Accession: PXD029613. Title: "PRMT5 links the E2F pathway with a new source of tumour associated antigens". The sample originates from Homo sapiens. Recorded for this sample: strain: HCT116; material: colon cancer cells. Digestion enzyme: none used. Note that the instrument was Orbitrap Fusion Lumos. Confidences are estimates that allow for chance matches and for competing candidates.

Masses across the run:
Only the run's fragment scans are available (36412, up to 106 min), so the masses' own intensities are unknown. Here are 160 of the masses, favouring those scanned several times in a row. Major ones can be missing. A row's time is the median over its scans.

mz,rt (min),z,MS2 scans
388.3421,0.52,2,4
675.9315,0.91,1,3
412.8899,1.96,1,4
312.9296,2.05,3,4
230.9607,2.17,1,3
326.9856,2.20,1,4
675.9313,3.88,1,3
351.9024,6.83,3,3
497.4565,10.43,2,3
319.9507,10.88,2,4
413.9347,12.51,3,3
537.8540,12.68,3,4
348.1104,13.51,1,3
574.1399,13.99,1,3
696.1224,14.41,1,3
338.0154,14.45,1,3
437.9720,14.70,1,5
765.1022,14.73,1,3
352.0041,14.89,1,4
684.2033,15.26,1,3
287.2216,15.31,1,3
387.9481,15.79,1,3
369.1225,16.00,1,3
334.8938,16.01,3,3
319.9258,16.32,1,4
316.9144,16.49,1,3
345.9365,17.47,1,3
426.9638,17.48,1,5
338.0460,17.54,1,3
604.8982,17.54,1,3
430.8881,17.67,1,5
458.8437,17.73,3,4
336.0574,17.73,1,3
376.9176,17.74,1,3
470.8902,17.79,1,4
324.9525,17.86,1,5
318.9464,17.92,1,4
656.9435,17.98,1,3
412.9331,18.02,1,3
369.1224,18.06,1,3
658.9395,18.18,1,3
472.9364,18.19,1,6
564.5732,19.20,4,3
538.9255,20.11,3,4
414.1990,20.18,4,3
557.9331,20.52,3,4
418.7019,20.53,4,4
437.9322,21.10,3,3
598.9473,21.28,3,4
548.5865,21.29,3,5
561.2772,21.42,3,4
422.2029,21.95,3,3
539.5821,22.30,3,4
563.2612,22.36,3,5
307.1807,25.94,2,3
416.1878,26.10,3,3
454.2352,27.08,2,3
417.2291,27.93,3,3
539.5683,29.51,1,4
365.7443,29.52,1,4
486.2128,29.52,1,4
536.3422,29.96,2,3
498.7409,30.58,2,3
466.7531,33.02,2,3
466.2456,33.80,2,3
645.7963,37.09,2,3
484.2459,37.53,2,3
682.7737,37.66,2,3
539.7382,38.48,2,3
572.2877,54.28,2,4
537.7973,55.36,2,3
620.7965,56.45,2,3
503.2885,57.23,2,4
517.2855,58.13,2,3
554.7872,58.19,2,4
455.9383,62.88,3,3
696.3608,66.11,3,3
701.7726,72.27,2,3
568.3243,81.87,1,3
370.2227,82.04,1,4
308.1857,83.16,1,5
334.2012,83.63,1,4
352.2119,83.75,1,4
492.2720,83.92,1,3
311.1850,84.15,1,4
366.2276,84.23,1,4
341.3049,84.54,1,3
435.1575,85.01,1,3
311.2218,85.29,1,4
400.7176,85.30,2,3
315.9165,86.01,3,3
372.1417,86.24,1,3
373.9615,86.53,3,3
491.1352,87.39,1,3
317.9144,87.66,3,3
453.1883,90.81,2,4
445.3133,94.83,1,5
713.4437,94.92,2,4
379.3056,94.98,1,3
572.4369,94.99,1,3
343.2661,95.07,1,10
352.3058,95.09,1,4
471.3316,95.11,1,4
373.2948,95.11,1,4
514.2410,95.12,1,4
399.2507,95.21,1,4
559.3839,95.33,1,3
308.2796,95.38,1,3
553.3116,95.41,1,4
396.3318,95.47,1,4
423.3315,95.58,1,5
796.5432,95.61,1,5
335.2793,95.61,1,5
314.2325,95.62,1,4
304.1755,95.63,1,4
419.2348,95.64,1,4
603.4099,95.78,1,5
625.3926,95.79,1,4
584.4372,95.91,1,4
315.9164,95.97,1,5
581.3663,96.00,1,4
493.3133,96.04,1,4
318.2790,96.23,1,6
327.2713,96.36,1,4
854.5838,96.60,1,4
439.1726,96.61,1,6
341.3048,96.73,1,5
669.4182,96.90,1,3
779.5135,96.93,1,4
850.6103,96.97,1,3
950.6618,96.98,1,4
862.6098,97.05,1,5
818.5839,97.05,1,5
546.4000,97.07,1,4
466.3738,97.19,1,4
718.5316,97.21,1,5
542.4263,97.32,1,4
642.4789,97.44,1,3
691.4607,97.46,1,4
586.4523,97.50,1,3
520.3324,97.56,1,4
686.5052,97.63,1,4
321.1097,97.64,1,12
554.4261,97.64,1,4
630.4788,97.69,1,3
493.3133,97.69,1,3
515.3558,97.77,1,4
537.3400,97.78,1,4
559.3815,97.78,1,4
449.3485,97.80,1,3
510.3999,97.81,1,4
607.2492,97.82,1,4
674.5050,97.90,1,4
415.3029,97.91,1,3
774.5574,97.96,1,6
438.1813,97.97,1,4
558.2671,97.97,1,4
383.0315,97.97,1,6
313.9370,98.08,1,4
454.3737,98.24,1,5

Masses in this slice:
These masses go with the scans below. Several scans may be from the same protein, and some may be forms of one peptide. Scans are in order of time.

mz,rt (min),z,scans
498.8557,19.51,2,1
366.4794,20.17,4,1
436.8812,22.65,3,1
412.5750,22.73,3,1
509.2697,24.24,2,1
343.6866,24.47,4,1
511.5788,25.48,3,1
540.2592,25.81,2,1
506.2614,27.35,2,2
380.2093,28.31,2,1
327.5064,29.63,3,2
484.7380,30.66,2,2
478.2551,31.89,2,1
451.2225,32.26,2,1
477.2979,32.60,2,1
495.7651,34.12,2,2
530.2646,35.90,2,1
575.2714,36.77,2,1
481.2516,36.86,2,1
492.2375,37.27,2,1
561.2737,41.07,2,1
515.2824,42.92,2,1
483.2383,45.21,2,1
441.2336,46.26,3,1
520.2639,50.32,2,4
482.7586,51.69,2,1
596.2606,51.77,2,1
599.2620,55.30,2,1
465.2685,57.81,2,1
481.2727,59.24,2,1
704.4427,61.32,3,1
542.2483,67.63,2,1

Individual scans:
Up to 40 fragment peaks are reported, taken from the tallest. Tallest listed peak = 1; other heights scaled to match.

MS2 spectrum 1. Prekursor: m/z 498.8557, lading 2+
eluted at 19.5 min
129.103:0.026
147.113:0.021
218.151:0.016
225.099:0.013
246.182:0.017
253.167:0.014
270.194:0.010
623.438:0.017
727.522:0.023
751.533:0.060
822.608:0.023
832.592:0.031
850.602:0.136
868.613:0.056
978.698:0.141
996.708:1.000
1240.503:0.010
Assignments: 147.11 (y(1) +K); 246.18 (y(2) +V); 727.52 (y(6)); 270.19 (b(2) +LR); 623.44 (b(5) +PKK); 751.53 (b(6) +K); 850.60 (b(7) +V); 129.10 (y(1)-H2O); 253.17 (b(2)-NH3); 832.59 (b(7)-H2O); 822.61 (a(7)); 996.71 (precursor)
Proposed sequence: LRPKKKVK
Estimated probability: 99%
Not ruled out: none
Protein: Ubiquitin-ribosomal protein eL40 fusion protein (UBA52, P62987)

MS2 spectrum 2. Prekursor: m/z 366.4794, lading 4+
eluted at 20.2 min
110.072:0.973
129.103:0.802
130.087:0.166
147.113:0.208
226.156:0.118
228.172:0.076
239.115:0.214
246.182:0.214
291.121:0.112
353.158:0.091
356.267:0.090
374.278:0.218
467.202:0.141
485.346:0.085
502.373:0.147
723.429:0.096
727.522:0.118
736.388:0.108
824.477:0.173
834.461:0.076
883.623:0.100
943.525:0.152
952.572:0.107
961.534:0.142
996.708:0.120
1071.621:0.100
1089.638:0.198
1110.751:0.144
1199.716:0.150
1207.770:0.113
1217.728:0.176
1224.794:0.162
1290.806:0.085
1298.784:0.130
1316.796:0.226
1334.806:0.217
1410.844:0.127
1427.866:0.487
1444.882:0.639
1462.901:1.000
Relative to scan 1, this peptide measures about 466.19 Da heavier. Recurring here: that scan's y(1), y(2) and y(6). Moved by the same mass: that scan's b(2) to 736.39 (b(6) here), b(5) to 1089.64 (b(9) here), b(6) to 1217.73 (b(10) here), b(7) to 1316.80 (b(11) here).
Assignments: 147.11 (y(1) +K); 246.18 (y(2) +V); 374.28 (y(3) +K); 502.37 (y(4) +K); 727.52 (y(6) +PK); 883.62 (y(7) +R); 996.71 (y(8) +L); 1110.75 (y(9) +N); 1224.79 (y(10) +N); 239.12 (b(2) +HT); 353.16 (b(3) +N); 467.20 (b(4) +N); 736.39 (b(6) +LR); 961.53 (b(8) +PK); 1089.64 (b(9) +K); 1217.73 (b(10) +K); 1316.80 (b(11) +V); 129.10 (y(1)-H2O); 130.09 (y(1)-NH3); 228.17 (y(2)-H2O); 356.27 (y(3)-H2O); 485.35 (y(4)-NH3); 1207.77 (y(10)-NH3); 943.53 (b(8)-H2O); 1071.62 (b(9)-H2O); 1199.72 (b(10)-H2O); 1298.78 (b(11)-H2O); 1462.90 (precursor); 226.16 (internal-PK); 110.07 (Imm-H)
Proposed sequence: HTNNLRPKKKVK
Estimated probability: 99%
Not ruled out: none
Protein: Ubiquitin-ribosomal protein eL40 fusion protein (UBA52, P62987)

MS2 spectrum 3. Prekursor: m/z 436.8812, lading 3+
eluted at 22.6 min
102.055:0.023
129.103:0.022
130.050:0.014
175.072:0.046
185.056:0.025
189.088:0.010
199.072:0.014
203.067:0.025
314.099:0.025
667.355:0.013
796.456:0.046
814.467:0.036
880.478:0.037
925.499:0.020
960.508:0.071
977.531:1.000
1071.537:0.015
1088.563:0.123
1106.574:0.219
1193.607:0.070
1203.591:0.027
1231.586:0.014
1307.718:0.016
Assignments: 667.36 (y(6)); 880.48 (y(8) +GR); 977.53 (y(9) +P); 1106.57 (y(10) +E); 1193.61 (y(11) +S); 203.07 (b(2) +DS); 960.51 (y(9)-NH3); 1088.56 (y(10)-H2O); 185.06 (b(2)-H2O); 314.10 (b(3)-H2O); 175.07 (a(2)); 102.06 (Imm-E)
Proposed sequence: DSEPGRSGGRKY
Estimated probability: 90%
Not ruled out: none
Protein: Bromodomain and WD repeat-containing protein 1 (BRWD1, Q9NSI6)

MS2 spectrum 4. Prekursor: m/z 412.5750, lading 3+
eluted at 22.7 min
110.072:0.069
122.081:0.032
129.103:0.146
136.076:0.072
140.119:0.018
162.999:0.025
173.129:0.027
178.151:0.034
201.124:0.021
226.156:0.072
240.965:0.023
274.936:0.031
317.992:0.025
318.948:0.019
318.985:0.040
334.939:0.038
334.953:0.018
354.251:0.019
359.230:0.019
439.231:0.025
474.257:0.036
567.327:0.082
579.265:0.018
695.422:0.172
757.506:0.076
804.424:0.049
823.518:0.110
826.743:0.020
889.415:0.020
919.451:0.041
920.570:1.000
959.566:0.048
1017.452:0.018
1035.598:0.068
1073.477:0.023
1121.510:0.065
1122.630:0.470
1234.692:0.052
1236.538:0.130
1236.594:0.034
Assignments: 439.23 (y(3) +TRY); 567.33 (y(4) +K); 695.42 (y(5) +K); 823.52 (y(6) +K); 920.57 (y(7) +P); 1035.60 (y(8) +D); 1122.63 (y(9) +S); 201.12 (b(2) +LS); 173.13 (a(2)); 226.16 (internal-PK); 354.25 (internal-PKK); 136.08 (Imm-Y)
Proposed sequence: LSDPKKKTRY
Estimated probability: 99%
Not ruled out: none
Protein: DnaJ homolog subfamily C member 7 (DNAJC7, Q99615)

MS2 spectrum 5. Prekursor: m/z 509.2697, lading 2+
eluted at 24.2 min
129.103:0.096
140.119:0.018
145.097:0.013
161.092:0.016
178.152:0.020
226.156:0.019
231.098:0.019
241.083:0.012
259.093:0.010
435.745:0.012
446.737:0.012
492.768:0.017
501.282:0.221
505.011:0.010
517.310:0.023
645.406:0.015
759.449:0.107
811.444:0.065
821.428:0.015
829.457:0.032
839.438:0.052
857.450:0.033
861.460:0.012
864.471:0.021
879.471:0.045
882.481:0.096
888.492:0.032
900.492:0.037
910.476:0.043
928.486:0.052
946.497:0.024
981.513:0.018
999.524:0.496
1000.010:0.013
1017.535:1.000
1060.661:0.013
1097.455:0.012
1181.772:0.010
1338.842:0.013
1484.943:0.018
Assignments: 161.09 (y(2) +AA); 517.31 (y(5) +RSL); 645.41 (y(6) +K); 759.45 (y(7) +N); 888.49 (y(8) +E); 259.09 (b(2) +EE); 857.45 (b(7)); 928.49 (b(8) +A); 435.75 (y(8)-H2O++); 241.08 (b(2)-H2O); 839.44 (b(7)-H2O); 910.48 (b(8)-H2O); 231.10 (a(2)); 829.46 (a(7)); 900.49 (a(8)); 1017.54 (precursor)
Proposed sequence: EENKRSLAA
Estimated probability: 99%
Not ruled out: none
Protein: Microfibrillar-associated protein 1 (MFAP1, P55081)

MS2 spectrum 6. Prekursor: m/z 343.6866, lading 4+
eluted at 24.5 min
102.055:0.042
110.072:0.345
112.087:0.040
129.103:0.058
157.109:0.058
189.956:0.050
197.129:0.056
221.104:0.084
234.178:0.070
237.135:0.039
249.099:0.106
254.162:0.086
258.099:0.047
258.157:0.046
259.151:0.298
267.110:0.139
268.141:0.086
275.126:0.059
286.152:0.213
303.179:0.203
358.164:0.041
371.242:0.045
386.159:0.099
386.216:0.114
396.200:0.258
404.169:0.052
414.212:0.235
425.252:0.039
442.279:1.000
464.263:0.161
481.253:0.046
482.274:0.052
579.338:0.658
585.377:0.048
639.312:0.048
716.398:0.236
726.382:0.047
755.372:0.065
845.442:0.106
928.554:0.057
Assignments: 442.28 (y(4)); 579.34 (y(5) +H); 716.40 (y(6) +H); 845.44 (y(7) +E); 286.15 (b(2) +RE); 414.21 (b(3) +Q); 425.25 (y(4)-NH3); 268.14 (b(2)-H2O); 396.20 (b(3)-H2O); 639.31 (b(5)-NH3); 258.16 (a(2)); 386.22 (a(3)); 249.10 (internal-EH-H2O); 254.16 (internal-PR); 267.11 (internal-EH); 275.13 (internal-HH); 386.16 (internal-EHH-H2O); 404.17 (internal-EHH); 102.06 (Imm-E); 110.07 (Imm-H); 112.09 (Imm-R-NH3)
Proposed sequence: REQIEHHPRVA
Estimated probability: 99%
Not ruled out: none
Protein: Kinesin-like protein KIF15 (KIF15, Q9NS87)

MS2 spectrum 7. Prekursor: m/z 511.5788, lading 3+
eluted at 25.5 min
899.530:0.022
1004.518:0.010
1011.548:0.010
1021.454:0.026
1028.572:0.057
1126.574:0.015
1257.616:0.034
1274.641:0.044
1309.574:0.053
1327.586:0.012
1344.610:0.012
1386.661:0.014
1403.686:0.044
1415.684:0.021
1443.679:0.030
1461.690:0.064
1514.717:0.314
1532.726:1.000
Assignments: 899.53 (y(7)); 1028.57 (y(8) +E); 1274.64 (y(10) +MD); 1403.69 (y(11) +E); 1344.61 (b(10)); 1443.68 (b(11) +V); 1011.55 (y(8)-NH3); 1126.57 (y(9)-NH3); 1257.62 (y(10)-NH3); 1386.66 (y(11)-NH3); 1327.59 (b(10)-NH3); 1415.68 (a(11)); 1532.73 (precursor)
Proposed sequence: EEMDERRRQNVA
Estimated probability: 99%
Not ruled out: none
Protein: Ras GTPase-activating-like protein IQGAP1 (IQGAP1, P46940)

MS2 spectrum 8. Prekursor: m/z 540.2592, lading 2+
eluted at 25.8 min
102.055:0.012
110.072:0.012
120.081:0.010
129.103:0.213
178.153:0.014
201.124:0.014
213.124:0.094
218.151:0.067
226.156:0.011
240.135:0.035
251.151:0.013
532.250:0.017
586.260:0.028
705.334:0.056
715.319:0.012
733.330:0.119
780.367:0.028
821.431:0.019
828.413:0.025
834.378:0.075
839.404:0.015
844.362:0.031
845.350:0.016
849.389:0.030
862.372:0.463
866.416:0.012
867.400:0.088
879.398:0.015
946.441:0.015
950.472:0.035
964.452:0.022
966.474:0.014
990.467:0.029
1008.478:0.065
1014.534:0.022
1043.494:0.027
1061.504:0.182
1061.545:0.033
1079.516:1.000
Assignments: 218.15 (y(2) +KA); 821.43 (y(7)); 950.47 (y(8) +E); 586.26 (b(5)); 733.33 (b(6) +F); 862.37 (b(7) +E); 990.47 (b(8) +K); 201.12 (y(2)-NH3); 715.32 (b(6)-H2O); 844.36 (b(7)-H2O); 845.35 (b(7)-NH3); 102.06 (a(1)); 705.33 (a(6)); 834.38 (a(7)); 1079.52 (precursor); 120.08 (Imm-F)
Proposed sequence: EERGNFEKA
Estimated probability: 99%
Not ruled out: none
Protein: Zinc finger protein 462 (ZNF462, Q96JM2)

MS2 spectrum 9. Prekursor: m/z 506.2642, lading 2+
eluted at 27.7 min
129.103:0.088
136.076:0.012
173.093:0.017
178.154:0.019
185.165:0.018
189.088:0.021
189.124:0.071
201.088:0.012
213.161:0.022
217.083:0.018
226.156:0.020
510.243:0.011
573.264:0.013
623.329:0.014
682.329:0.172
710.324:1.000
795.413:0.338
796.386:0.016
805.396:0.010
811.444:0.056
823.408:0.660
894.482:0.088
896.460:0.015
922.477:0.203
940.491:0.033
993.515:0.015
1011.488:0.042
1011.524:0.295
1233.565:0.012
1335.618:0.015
Assignments: 189.12 (y(2) +VA); 811.44 (y(7)); 940.49 (y(8) +E); 201.09 (b(2) +AE); 573.26 (b(5) +SRE); 710.32 (b(6) +H); 823.41 (b(7) +I); 922.48 (b(8) +V); 805.40 (b(7)-H2O); 173.09 (a(2)); 682.33 (a(6)); 795.41 (a(7)); 894.48 (a(8)); 1011.52 (precursor); 185.17 (internal-IV-CO); 189.09 (internal-ES-CO); 213.16 (internal-IV); 217.08 (internal-ES); 510.24 (internal-SREH)
Proposed sequence: AESREHIVA
Estimated probability: 99%
Not ruled out: none
Protein: Tyrosine-protein phosphatase non-receptor type 3 (PTPN3, P26045)

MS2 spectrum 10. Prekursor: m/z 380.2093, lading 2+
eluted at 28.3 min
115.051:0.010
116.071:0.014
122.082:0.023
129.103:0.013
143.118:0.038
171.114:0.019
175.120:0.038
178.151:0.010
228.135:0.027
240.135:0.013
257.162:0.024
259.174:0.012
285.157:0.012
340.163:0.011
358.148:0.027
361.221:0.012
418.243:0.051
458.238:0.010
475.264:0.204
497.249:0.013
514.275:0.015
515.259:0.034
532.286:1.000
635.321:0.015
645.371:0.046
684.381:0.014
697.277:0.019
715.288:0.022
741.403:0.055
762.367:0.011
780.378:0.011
Assignments: 175.12 (y(1) +R); 361.22 (y(3) +SV); 418.24 (y(4) +G); 475.26 (y(5) +G); 532.29 (y(6) +G); 645.37 (y(7) +L); 115.05 (b(2) +GG); 228.14 (b(3) +L); 285.16 (b(4) +G); 257.16 (y(2)-NH3); 458.24 (y(5)-NH3); 514.28 (y(6)-H2O); 515.26 (y(6)-NH3); 684.38 (y(8)-H2O); 143.12 (internal-GL-CO); 171.11 (internal-GL)
Proposed sequence: GGLGGGSVR
Estimated probability: 99%
Not ruled out: none
Protein: Keratin, type I cytoskeletal 19 (KRT19, P08727) (or a close relative)

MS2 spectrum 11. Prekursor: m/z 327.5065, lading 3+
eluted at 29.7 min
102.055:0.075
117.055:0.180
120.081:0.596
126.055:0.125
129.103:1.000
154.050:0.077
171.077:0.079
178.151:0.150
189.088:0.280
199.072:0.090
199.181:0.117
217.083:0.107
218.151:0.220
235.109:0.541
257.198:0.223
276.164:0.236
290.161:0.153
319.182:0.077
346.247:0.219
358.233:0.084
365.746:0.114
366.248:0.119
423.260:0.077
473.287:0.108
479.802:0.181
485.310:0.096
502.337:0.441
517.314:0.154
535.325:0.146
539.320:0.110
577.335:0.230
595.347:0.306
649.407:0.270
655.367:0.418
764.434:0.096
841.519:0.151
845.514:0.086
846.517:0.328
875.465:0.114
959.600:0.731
Assignments: 218.15 (y(2) +KA); 346.25 (y(3) +K); 502.34 (y(5) +GV); 649.41 (y(6) +F); 764.43 (y(7) +D); 217.08 (b(2) +SE); 485.31 (y(5)-NH3); 875.47 (y(8)-H2O); 199.07 (b(2)-H2O); 189.09 (a(2)); 102.06 (Imm-E); 120.08 (Imm-F)
Proposed sequence: SEDFGVKKA
Estimated probability: 99%
Not ruled out: none
Protein: Ankyrin repeat domain-containing protein 10 (ANKRD10, Q9NXR5)

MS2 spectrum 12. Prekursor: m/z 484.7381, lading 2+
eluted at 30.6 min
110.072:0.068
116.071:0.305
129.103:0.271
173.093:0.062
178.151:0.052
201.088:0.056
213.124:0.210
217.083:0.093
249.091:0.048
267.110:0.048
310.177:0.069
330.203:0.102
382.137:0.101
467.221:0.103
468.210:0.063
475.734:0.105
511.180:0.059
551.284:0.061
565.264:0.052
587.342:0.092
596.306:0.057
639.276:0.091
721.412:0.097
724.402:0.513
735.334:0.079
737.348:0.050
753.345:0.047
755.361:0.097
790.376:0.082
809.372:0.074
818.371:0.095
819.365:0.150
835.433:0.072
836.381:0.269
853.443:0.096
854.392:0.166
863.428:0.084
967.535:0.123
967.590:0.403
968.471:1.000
Assignments: 330.20 (y(3) +PTL); 587.34 (y(5) +EK); 724.40 (y(6) +H); 853.44 (y(7) +E); 382.14 (b(3) +DEH); 511.18 (b(4) +E); 639.28 (b(5) +K); 835.43 (y(7)-H2O); 819.37 (b(7)-H2O); 217.08 (a(2)); 475.73 (precursor-H2O++); 968.47 (precursor); 110.07 (Imm-H)
Proposed sequence: DEHEKPTL
Estimated probability: 99%
Not ruled out: none
Protein: Zinc finger protein 462 (ZNF462, Q96JM2)

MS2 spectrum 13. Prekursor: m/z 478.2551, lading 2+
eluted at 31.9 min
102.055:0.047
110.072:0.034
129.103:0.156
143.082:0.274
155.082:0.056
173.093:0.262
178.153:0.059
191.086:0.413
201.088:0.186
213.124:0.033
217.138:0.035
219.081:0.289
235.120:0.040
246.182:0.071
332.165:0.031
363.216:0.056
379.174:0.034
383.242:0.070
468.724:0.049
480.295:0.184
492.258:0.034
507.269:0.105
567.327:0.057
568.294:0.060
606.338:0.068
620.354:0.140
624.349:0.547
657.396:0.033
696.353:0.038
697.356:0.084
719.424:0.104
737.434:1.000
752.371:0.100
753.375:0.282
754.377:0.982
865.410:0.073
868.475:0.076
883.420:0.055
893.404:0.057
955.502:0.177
Assignments: 246.18 (y(2) +KV); 383.24 (y(3) +H); 480.30 (y(4) +P); 567.33 (y(5) +S); 624.35 (y(6) +G); 737.43 (y(7) +L); 868.48 (y(8) +M); 219.08 (b(2) +SM); 332.17 (b(3) +L); 606.34 (y(6)-H2O); 719.42 (y(7)-H2O); 191.09 (a(2)); 955.50 (precursor); 235.12 (internal-PH); 363.22 (internal-PHK); 379.17 (internal-GSPH); 110.07 (Imm-H)
Proposed sequence: SMLGSPHKV
Estimated probability: 99%
Not ruled out: none
Protein: Phagosome assembly factor 1 (PHAF1, Q9BSU1)

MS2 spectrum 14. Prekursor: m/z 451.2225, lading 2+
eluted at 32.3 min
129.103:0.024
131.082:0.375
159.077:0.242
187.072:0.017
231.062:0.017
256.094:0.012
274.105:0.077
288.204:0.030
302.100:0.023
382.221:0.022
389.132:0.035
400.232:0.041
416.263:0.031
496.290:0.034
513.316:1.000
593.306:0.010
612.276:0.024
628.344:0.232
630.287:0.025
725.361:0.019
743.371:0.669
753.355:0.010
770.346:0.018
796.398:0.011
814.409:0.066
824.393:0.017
Assignments: 288.20 (y(2) +RL); 416.26 (y(3) +Q); 513.32 (y(4) +P); 628.34 (y(5) +D); 743.37 (y(6) +D); 814.41 (y(7) +A); 159.08 (b(2) +SA); 274.11 (b(3) +D); 389.13 (b(4) +D); 770.35 (b(7) +PQR); 496.29 (y(4)-NH3); 725.36 (y(6)-H2O); 796.40 (y(7)-H2O); 256.09 (b(3)-H2O); 131.08 (a(2)); 187.07 (internal-AD); 231.06 (internal-DD); 302.10 (internal-ADD); 382.22 (internal-PQR)
Proposed sequence: SADDPQRL
Estimated probability: 99%
Not ruled out: none
Protein: Maestro heat-like repeat-containing protein family member 6 (MROH6, A6NGR9)

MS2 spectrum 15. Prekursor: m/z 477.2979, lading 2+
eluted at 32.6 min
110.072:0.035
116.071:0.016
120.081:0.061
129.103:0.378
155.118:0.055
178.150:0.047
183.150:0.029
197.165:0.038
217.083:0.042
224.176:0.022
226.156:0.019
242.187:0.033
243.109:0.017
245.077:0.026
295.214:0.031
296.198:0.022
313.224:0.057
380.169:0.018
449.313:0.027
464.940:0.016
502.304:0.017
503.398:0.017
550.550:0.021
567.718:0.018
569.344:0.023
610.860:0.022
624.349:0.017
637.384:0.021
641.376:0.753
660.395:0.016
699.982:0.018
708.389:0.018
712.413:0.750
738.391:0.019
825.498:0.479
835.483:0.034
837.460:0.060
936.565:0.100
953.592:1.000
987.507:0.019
Assignments: 116.07 (y(1) +P); 641.38 (y(6)); 712.41 (y(7) +A); 825.50 (y(8) +L); 242.19 (b(2) +KL); 313.22 (b(3) +A); 624.35 (y(6)-NH3); 224.18 (b(2)-H2O); 295.21 (b(3)-H2O); 296.20 (b(3)-NH3); 953.59 (precursor)
Proposed sequence: KLAALRQGP
Estimated probability: 98%
Not ruled out: none
Protein: Ras-GEF domain-containing family member 1C (RASGEF1C, Q8N431)

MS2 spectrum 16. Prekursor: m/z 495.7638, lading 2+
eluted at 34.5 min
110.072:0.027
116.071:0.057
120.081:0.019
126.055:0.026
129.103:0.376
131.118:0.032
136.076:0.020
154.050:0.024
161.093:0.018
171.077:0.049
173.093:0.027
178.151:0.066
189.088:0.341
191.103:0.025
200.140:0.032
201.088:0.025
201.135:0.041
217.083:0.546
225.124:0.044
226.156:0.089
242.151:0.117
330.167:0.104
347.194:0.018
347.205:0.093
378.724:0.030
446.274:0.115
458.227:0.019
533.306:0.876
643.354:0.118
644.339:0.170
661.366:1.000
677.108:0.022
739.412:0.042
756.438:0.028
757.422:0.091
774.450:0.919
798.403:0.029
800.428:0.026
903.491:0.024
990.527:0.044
Assignments: 191.10 (y(2) +TA); 347.21 (y(3) +R); 446.27 (y(4) +V); 533.31 (y(5) +S); 661.37 (y(6) +Q); 774.45 (y(7) +L); 903.49 (y(8) +E); 217.08 (b(2) +SE); 330.17 (b(3) +L); 458.23 (b(4) +Q); 800.43 (b(7) +SVR); 173.09 (y(2)-H2O); 643.35 (y(6)-H2O); 644.34 (y(6)-NH3); 756.44 (y(7)-H2O); 757.42 (y(7)-NH3); 378.72 (y(7)-H2O++); 189.09 (a(2)); 990.53 (precursor); 242.15 (internal-LQ)
Proposed sequence: SELQSVRTA
Estimated probability: 99%
Not ruled out: none
Protein: Dystroglycan 1 (DAG1, Q14118)

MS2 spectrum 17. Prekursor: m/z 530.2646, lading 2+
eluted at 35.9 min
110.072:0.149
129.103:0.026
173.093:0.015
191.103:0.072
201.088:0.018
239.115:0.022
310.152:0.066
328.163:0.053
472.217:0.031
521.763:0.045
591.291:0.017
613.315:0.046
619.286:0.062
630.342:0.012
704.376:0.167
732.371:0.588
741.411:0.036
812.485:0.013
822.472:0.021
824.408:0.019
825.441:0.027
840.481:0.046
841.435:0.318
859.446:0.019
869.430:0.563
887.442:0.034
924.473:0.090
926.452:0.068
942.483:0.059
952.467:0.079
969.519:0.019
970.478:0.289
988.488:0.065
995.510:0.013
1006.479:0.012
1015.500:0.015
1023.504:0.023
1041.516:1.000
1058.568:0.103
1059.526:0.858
Assignments: 191.10 (y(2) +TA); 328.16 (y(3) +H); 859.45 (y(7)); 988.49 (y(8) +E); 201.09 (b(2) +AE); 472.22 (b(4) +RD); 619.29 (b(5) +F); 732.37 (b(6) +I); 869.43 (b(7) +H); 970.48 (b(8) +T); 310.15 (y(3)-H2O); 841.44 (y(7)-H2O); 952.47 (b(8)-H2O); 173.09 (a(2)); 591.29 (a(5)); 704.38 (a(6)); 942.48 (a(8)); 1059.53 (precursor); 239.12 (internal-HT); 110.07 (Imm-H)
Proposed sequence: AERDFIHTA
Estimated probability: 99%
Not ruled out: none
Protein: Endophilin-B2 (SH3GLB2, Q9NR46)
Probable second peptide in the scan: REMPVKVEA/2 at m/z 529.79, with 613.32 (b(5)); 741.41 (b(6)); 840.48 (b(7)); 969.52 (b(8))

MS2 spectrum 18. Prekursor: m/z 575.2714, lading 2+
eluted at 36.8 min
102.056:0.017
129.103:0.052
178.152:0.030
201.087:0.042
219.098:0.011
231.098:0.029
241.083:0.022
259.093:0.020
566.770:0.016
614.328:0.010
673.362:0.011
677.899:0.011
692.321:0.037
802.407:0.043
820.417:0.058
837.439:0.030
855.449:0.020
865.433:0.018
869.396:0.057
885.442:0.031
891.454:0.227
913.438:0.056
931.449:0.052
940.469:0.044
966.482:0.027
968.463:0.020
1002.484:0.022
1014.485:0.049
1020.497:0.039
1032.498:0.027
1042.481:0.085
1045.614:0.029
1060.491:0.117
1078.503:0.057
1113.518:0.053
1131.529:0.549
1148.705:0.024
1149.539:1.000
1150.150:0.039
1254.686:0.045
Assignments: 219.10 (y(2) +EA); 692.32 (y(5) +RWM); 820.42 (y(6) +K); 891.45 (y(7) +A); 1020.50 (y(8) +E); 259.09 (b(2) +EE); 614.33 (b(5) +AKR); 931.45 (b(7) +WM); 1060.49 (b(8) +E); 201.09 (y(2)-H2O); 802.41 (y(6)-H2O); 1002.48 (y(8)-H2O); 241.08 (b(2)-H2O); 913.44 (b(7)-H2O); 1042.48 (b(8)-H2O); 102.06 (a(1)); 231.10 (a(2)); 1032.50 (a(8)); 1149.54 (precursor)
Proposed sequence: EEAKRWMEA
Estimated probability: 99%
Not ruled out: none
Protein: Ras GTPase-activating-like protein IQGAP1 (IQGAP1, P46940) (or a close relative)

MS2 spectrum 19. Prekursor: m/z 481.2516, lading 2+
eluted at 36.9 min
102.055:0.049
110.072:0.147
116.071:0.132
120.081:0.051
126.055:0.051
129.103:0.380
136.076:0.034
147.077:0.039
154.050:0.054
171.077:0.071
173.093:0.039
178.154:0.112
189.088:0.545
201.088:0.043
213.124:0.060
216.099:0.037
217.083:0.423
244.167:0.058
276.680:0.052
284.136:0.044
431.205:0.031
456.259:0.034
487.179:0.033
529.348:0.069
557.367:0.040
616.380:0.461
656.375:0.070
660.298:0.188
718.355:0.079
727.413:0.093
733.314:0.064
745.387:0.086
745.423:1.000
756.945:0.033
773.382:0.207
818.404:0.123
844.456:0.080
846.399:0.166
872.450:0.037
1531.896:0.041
Assignments: 529.35 (y(5)); 616.38 (y(6) +S); 745.42 (y(7) +E); 217.08 (b(2) +SE); 660.30 (b(6)); 773.38 (b(7) +L); 872.45 (b(8) +V); 727.41 (y(7)-H2O); 189.09 (a(2)); 745.39 (a(7)); 844.46 (a(8)); 102.06 (Imm-E)
Proposed sequence: SEESARLVA
Estimated probability: 99%
Not ruled out: none
Protein: HEAT repeat-containing protein 5B (HEATR5B, Q9P2D3)

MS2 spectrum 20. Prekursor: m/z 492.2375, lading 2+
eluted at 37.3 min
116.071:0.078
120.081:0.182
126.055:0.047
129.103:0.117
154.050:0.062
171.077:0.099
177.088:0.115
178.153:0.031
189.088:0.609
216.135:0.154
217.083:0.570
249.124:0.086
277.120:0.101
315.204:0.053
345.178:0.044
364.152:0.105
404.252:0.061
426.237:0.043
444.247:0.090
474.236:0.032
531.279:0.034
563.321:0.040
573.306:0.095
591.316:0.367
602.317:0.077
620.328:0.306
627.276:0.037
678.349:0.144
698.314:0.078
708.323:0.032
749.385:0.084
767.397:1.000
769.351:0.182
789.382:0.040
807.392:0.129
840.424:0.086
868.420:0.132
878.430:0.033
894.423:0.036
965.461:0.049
Assignments: 177.09 (y(2) +SA); 404.25 (y(4) +KV); 620.33 (y(6) +ES); 767.40 (y(7) +F); 217.08 (b(2) +SE); 364.15 (b(3) +F); 708.32 (b(6) +ESK); 807.39 (b(7) +V); 894.42 (b(8) +S); 602.32 (y(6)-H2O); 749.39 (y(7)-H2O); 878.43 (y(8)-H2O); 789.38 (b(7)-H2O); 189.09 (a(2)); 216.14 (internal-SK); 249.12 (internal-EF-CO); 277.12 (internal-EF); 315.20 (internal-SKV); 345.18 (internal-ESK); 444.25 (internal-ESKV); 120.08 (Imm-F)
Proposed sequence: SEFESKVSA
Estimated probability: 99%
Not ruled out: none
Protein: SUN domain-containing ossification factor (SUCO, Q9UBS9)

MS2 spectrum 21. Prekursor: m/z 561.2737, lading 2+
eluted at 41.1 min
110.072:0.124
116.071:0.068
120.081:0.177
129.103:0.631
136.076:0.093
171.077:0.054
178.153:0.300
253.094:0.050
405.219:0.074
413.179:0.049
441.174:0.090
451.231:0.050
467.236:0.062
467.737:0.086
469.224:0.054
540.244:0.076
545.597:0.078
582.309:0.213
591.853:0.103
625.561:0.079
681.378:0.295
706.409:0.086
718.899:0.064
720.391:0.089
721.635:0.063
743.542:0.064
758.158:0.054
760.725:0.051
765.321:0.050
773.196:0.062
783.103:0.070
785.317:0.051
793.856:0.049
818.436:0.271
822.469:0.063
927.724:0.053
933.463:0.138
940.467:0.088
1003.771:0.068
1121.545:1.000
Assignments: 469.22 (y(3) +RMY); 582.31 (y(4) +I); 681.38 (y(5) +V); 818.44 (y(6) +H); 933.46 (y(7) +D); 467.24 (y(7)++); 441.17 (b(4)); 540.24 (b(5) +V); 405.22 (b(7)++ +IR); 940.47 (b(8) +M); 171.08 (b(2)-H2O); 413.18 (a(4)); 1121.55 (precursor); 110.07 (Imm-H); 136.08 (Imm-Y)
Proposed sequence: STDHVIRMY
Estimated probability: 99%
Not ruled out: none
Protein: Bromodomain and WD repeat-containing protein 1 (BRWD1, Q9NSI6)

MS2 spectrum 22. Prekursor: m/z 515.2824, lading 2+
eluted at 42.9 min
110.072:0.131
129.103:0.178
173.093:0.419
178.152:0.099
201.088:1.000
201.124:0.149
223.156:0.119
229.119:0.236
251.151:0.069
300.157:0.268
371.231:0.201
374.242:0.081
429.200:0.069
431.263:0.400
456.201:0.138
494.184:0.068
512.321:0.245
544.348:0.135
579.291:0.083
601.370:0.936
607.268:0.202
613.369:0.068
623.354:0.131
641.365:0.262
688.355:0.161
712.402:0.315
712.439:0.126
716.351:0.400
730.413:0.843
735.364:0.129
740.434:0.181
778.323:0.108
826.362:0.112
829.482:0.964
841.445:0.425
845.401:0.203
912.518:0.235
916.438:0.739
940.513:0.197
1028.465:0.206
Assignments: 374.24 (y(4)); 431.26 (y(5) +G); 544.35 (y(6) +L); 601.37 (y(7) +G); 730.41 (y(8) +E); 829.48 (y(9) +V); 201.09 (b(2) +AE); 300.16 (b(3) +V); 429.20 (b(4) +E); 841.45 (b(9)); 940.51 (b(10) +V); 712.40 (y(8)-H2O); 173.09 (a(2)); 912.52 (a(10)); 201.12 (internal-EV-CO); 229.12 (internal-EV)
Proposed sequence: AEVEGLGKGVA
Estimated probability: 99%
Not ruled out: none
Protein: Plectin (PLEC, Q15149)

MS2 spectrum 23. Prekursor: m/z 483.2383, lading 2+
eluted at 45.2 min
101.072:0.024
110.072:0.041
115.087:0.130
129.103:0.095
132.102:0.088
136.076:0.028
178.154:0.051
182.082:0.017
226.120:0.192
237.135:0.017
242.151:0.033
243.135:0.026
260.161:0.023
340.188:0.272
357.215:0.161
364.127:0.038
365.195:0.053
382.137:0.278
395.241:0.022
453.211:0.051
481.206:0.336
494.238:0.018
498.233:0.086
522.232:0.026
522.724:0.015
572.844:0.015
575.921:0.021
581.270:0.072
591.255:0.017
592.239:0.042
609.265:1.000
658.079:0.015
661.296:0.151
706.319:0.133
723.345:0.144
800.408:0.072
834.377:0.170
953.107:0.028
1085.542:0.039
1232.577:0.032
Assignments: 132.10 (y(1) +L); 260.16 (y(2) +Q); 357.22 (y(3) +P); 382.14 (b(3) +DEH); 481.21 (b(4) +V); 609.27 (b(5) +Q); 706.32 (b(6) +P); 834.38 (b(7) +Q); 242.15 (y(2)-H2O); 243.14 (y(2)-NH3); 340.19 (y(3)-NH3); 364.13 (b(3)-H2O); 591.26 (b(5)-H2O); 592.24 (b(5)-NH3); 453.21 (a(4)); 581.27 (a(5)); 226.12 (internal-QP); 237.14 (internal-HV); 365.20 (internal-HVQ); 494.24 (internal-EHVQ); 101.07 (Imm-Q); 110.07 (Imm-H)
Proposed sequence: DEHVQPQL
Estimated probability: 98%
Not ruled out: none
Protein: Pre-mRNA-splicing factor SLU7 (SLU7, O95391)

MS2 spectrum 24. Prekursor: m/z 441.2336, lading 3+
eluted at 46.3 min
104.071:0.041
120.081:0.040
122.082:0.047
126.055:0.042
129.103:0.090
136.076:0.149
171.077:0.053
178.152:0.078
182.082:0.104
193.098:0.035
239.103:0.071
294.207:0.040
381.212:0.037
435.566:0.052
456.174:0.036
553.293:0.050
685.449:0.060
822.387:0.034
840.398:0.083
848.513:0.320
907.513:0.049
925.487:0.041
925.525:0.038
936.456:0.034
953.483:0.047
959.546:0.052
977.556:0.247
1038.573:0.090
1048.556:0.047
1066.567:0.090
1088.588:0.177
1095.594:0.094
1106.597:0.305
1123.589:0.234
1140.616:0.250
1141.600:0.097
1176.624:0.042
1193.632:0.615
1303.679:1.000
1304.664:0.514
Assignments: 182.08 (y(1) +Y); 239.10 (y(2) +G); 848.51 (y(7)); 977.56 (y(8) +E); 1106.60 (y(9) +E); 1193.63 (y(10) +S); 1140.62 (b(10)); 959.55 (y(8)-H2O); 1088.59 (y(9)-H2O); 456.17 (b(4)-H2O); 840.40 (b(7)-NH3); 953.48 (b(8)-NH3); 1066.57 (b(9)-NH3); 1123.59 (b(10)-NH3); 136.08 (Imm-Y)
Proposed sequence: QSEEARRLLGY
Estimated probability: 99%
Not ruled out: none
Protein: Pre-mRNA-splicing factor ISY1 homolog (ISY1, Q9ULR0)

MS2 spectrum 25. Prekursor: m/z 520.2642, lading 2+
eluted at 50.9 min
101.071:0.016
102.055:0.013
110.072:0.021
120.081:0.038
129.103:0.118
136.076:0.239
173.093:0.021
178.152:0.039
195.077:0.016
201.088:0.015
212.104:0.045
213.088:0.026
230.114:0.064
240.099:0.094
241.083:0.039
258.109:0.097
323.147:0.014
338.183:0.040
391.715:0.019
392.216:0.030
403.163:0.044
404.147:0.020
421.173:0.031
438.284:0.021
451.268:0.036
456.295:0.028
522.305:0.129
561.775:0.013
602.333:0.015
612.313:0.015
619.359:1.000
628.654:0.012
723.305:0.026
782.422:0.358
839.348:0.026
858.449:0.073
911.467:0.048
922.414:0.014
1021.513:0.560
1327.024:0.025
Assignments: 338.18 (y(2) +RY); 451.27 (y(3) +I); 522.31 (y(4) +A); 619.36 (y(5) +P); 782.42 (y(6) +Y); 391.72 (y(6)++); 911.47 (y(7) +E); 258.11 (b(2) +QE); 421.17 (b(3) +Y); 858.45 (b(7)); 602.33 (y(5)-NH3); 240.10 (b(2)-H2O); 241.08 (b(2)-NH3); 403.16 (b(3)-H2O); 404.15 (b(3)-NH3); 101.07 (a(1)); 230.11 (a(2)); 438.28 (internal-PAIR); 102.06 (Imm-E); 136.08 (Imm-Y)
Proposed sequence: QEYPAIRY
Estimated probability: 99%
Not ruled out: none
Protein: Syntaxin-binding protein 2 (STXBP2, Q15833)

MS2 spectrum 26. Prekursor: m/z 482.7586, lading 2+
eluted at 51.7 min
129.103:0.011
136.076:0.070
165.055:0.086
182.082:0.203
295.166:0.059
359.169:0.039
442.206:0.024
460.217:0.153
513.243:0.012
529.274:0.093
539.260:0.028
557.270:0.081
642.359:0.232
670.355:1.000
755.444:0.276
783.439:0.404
Assignments: 182.08 (y(1) +Y); 295.17 (y(2) +I); 359.17 (b(3) +RSD); 460.22 (b(4) +T); 557.27 (b(5) +P); 670.36 (b(6) +L); 783.44 (b(7) +I); 442.21 (b(4)-H2O); 539.26 (b(5)-H2O); 529.27 (a(5)); 642.36 (a(6)); 755.44 (a(7)); 136.08 (Imm-Y)
Proposed sequence: RSDTPLIY
Estimated probability: 99%
Not ruled out: none
Protein: Isoleucine--tRNA ligase, cytoplasmic (IARS1, P41252)

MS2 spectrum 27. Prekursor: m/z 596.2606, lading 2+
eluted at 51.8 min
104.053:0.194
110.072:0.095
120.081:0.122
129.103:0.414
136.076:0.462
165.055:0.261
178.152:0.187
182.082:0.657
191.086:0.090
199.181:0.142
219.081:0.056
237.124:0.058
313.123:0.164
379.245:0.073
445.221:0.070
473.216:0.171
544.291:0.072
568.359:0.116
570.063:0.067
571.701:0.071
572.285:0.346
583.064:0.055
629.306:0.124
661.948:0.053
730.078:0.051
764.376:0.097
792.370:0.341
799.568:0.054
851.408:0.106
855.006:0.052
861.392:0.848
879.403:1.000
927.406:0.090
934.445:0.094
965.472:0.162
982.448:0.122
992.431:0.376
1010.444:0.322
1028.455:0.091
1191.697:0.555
Assignments: 182.08 (y(1) +Y); 313.12 (y(2) +M); 927.41 (y(8)); 1028.46 (y(9) +T); 473.22 (b(4)); 572.29 (b(5) +V); 629.31 (b(6) +G); 792.37 (b(7) +Y); 879.40 (b(8) +S); 1010.44 (b(9) +M); 861.39 (b(8)-H2O); 992.43 (b(9)-H2O); 237.12 (a(2)); 445.22 (a(4)); 544.29 (a(5)); 764.38 (a(7)); 851.41 (a(8)); 982.45 (a(9)); 191.09 (internal-SM-CO); 219.08 (internal-SM); 104.05 (Imm-M); 110.07 (Imm-H); 136.08 (Imm-Y)
Proposed sequence: YTAHVGYSMY
Estimated probability: 99%
Not ruled out: none
Protein: Homeobox protein MSX-1 (MSX1, P28360)

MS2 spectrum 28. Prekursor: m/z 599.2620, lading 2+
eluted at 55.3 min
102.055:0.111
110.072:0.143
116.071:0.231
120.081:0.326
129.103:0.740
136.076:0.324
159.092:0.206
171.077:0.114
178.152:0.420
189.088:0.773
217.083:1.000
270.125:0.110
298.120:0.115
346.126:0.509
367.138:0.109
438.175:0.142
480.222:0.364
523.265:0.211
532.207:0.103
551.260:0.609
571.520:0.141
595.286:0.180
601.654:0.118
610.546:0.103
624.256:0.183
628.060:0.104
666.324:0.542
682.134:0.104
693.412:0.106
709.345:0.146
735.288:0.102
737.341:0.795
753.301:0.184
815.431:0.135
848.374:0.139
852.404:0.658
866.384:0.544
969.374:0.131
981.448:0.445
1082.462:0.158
Assignments: 116.07 (y(1) +P); 595.29 (y(5)); 666.32 (y(6) +A); 852.40 (y(7) +W); 981.45 (y(8) +E); 217.08 (b(2) +SE); 346.13 (b(3) +E); 532.21 (b(4) +W); 969.37 (b(8)); 1082.46 (b(9) +L); 189.09 (a(2)); 367.14 (internal-DNH); 438.18 (internal-ADNH); 480.22 (internal-DNHL); 102.06 (Imm-E); 110.07 (Imm-H); 159.09 (Imm-W)
Proposed sequence: SEEWADNHLP
Estimated probability: 99%
Not ruled out: none
Protein: Perilipin-3 (PLIN3, O60664)

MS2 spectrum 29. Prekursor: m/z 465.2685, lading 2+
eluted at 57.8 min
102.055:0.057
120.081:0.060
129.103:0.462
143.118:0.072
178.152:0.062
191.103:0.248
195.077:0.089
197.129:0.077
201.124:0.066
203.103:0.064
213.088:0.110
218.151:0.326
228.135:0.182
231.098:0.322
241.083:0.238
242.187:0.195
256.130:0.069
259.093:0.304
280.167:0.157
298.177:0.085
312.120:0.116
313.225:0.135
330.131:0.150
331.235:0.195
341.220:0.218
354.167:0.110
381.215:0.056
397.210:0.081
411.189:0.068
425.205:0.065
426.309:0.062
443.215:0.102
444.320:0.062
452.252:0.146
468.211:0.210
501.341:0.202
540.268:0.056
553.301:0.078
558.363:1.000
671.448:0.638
Assignments: 218.15 (y(2) +KA); 331.24 (y(3) +L); 444.32 (y(4) +I); 501.34 (y(5) +G); 558.36 (y(6) +G); 671.45 (y(7) +L); 259.09 (b(2) +EE); 201.12 (y(2)-NH3); 313.23 (y(3)-H2O); 426.31 (y(4)-H2O); 241.08 (b(2)-H2O); 354.17 (b(3)-H2O); 411.19 (b(4)-H2O); 468.21 (b(5)-H2O); 102.06 (a(1)); 231.10 (a(2)); 228.14 (internal-LGG); 242.19 (internal-LK); 341.22 (internal-LGGI)
Proposed sequence: EELGGILKA
Estimated probability: 98%
Not ruled out: none
Protein: Importin-5 (IPO5, O00410) (or a close relative)

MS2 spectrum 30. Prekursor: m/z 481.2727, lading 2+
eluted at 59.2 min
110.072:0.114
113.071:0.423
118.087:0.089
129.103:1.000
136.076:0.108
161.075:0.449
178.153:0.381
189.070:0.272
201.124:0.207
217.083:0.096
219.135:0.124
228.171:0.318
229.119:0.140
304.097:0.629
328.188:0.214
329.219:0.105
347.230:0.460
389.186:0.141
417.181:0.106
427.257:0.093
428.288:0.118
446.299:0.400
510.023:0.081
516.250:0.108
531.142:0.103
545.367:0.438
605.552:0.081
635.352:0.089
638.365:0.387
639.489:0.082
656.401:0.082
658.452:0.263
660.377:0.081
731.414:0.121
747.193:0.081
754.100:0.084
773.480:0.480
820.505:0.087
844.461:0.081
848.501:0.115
Assignments: 118.09 (y(1) +V); 219.14 (y(2) +T); 347.23 (y(3) +K); 446.30 (y(4) +V); 545.37 (y(5) +V); 658.45 (y(6) +L); 773.48 (y(7) +D); 189.07 (b(2) +GM); 304.10 (b(3) +D); 417.18 (b(4) +L); 516.25 (b(5) +V); 844.46 (b(8) +VKT); 201.12 (y(2)-H2O); 329.22 (y(3)-H2O); 428.29 (y(4)-H2O); 161.08 (a(2)); 389.19 (a(4)); 228.17 (internal-VK); 229.12 (internal-DL); 328.19 (internal-DLV); 427.26 (internal-DLVV)
Proposed sequence: GMDLVVKTV
Estimated probability: 99%
Not ruled out: none
Protein: Intraflagellar transport protein 27 homolog (IFT27, Q9BW83)

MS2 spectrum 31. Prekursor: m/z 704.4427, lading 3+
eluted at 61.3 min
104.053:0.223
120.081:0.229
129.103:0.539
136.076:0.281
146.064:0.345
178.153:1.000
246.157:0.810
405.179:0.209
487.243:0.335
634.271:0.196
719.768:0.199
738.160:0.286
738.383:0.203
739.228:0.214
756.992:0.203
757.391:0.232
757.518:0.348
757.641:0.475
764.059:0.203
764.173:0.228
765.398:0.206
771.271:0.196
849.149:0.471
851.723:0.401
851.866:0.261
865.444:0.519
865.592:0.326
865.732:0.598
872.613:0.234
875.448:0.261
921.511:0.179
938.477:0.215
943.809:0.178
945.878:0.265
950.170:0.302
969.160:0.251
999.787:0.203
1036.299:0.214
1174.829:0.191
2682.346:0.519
Assignments: none made
Proposed sequence: none found

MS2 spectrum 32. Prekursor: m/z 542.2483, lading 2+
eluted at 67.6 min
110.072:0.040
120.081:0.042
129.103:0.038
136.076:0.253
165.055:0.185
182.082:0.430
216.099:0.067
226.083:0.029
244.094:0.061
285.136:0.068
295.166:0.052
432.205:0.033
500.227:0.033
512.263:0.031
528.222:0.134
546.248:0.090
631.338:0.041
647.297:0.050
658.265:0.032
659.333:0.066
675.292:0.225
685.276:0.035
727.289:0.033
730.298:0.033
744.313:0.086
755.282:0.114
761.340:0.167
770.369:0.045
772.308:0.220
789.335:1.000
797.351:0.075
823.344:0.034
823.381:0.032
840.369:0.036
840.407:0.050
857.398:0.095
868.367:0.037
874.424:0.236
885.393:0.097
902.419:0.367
Assignments: 182.08 (y(1) +Y); 295.17 (y(2) +I); 840.41 (y(6)); 244.09 (b(2) +NE); 528.22 (b(4) +FH); 675.29 (b(5) +F); 789.34 (b(6) +N); 902.42 (b(7) +I); 823.38 (y(6)-NH3); 226.08 (b(2)-H2O); 658.27 (b(5)-NH3); 772.31 (b(6)-NH3); 885.39 (b(7)-NH3); 216.10 (a(2)); 500.23 (a(4)); 647.30 (a(5)); 761.34 (a(6)); 874.42 (a(7)); 285.14 (internal-FH); 432.21 (internal-FHF); 512.26 (internal-HFNI); 546.25 (internal-FHFN); 110.07 (Imm-H); 120.08 (Imm-F); 136.08 (Imm-Y)
Proposed sequence: NEFHFNIY
Estimated probability: 99%
Not ruled out: none
Protein: BTB/POZ domain-containing protein KCTD14 (KCTD14, Q9BQ13)

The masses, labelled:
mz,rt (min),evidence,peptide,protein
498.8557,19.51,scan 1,LRPKKKVK,UBA52
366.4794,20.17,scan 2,HTNNLRPKKKVK,UBA52
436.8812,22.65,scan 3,DSEPGRSGGRKY,BRWD1
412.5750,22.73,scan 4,LSDPKKKTRY,DNAJC7
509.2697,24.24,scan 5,EENKRSLAA,MFAP1
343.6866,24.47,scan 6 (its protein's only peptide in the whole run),REQIEHHPRVA,KIF15 (rests on one peptide)
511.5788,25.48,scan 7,EEMDERRRQNVA,IQGAP1
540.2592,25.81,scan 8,EERGNFEKA,ZNF462
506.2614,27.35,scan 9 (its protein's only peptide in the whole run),AESREHIVA,PTPN3 (rests on one peptide)
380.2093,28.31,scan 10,GGLGGGSVR,KRT19 (or a close relative)
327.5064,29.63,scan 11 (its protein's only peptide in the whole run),SEDFGVKKA,ANKRD10 (rests on one peptide)
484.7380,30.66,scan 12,DEHEKPTL,ZNF462
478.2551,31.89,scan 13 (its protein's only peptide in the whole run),SMLGSPHKV,PHAF1 (rests on one peptide)
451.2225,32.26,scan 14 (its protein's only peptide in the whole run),SADDPQRL,MROH6 (rests on one peptide)
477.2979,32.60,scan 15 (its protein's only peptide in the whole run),KLAALRQGP,RASGEF1C (rests on one peptide)
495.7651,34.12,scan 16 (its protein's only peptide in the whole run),SELQSVRTA,DAG1 (rests on one peptide)
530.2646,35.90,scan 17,AERDFIHTA,SH3GLB2
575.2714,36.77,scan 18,EEAKRWMEA,IQGAP1 (or a close relative)
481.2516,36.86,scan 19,SEESARLVA,HEATR5B
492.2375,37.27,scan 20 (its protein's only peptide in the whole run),SEFESKVSA,SUCO (rests on one peptide)
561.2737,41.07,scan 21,STDHVIRMY,BRWD1
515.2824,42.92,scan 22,AEVEGLGKGVA,PLEC
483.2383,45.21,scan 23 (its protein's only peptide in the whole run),DEHVQPQL,SLU7 (rests on one peptide)
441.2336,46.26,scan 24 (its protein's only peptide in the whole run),QSEEARRLLGY,ISY1 (rests on one peptide)
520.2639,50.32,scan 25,QEYPAIRY,STXBP2
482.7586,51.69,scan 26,RSDTPLIY,IARS1
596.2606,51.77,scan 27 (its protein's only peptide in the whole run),YTAHVGYSMY,MSX1 (rests on one peptide)
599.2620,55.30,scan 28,SEEWADNHLP,PLIN3
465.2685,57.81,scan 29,EELGGILKA,IPO5 (or a close relative)
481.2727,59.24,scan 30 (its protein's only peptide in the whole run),GMDLVVKTV,IFT27 (rests on one peptide)
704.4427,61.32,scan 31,no label,-
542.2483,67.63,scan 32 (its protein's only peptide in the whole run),NEFHFNIY,KCTD14 (rests on one peptide)

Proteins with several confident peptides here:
- Scans 1 and 2: 2 peptides of Ubiquitin-ribosomal protein eL40 fusion protein (UBA52, P62987). These scans cover residues 117-128 of its 128 residues.
- Scans 3 and 21: 2 peptides of Bromodomain and WD repeat-containing protein 1 (BRWD1, Q9NSI6). These scans cover residues 343-351 and 1792-1803 of its 2320 residues.
- Scans 7 and 18: 2 peptides of Ras GTPase-activating-like protein IQGAP1 (IQGAP1, P46940). These scans cover residues 29-40 and 48-56 of its 1657 residues. 1 of the peptides could also come from a close relative.
- Scans 8 and 12: 2 peptides of Zinc finger protein 462 (ZNF462, Q96JM2). These scans cover residues 1813-1820 and 1824-1832 of its 2506 residues.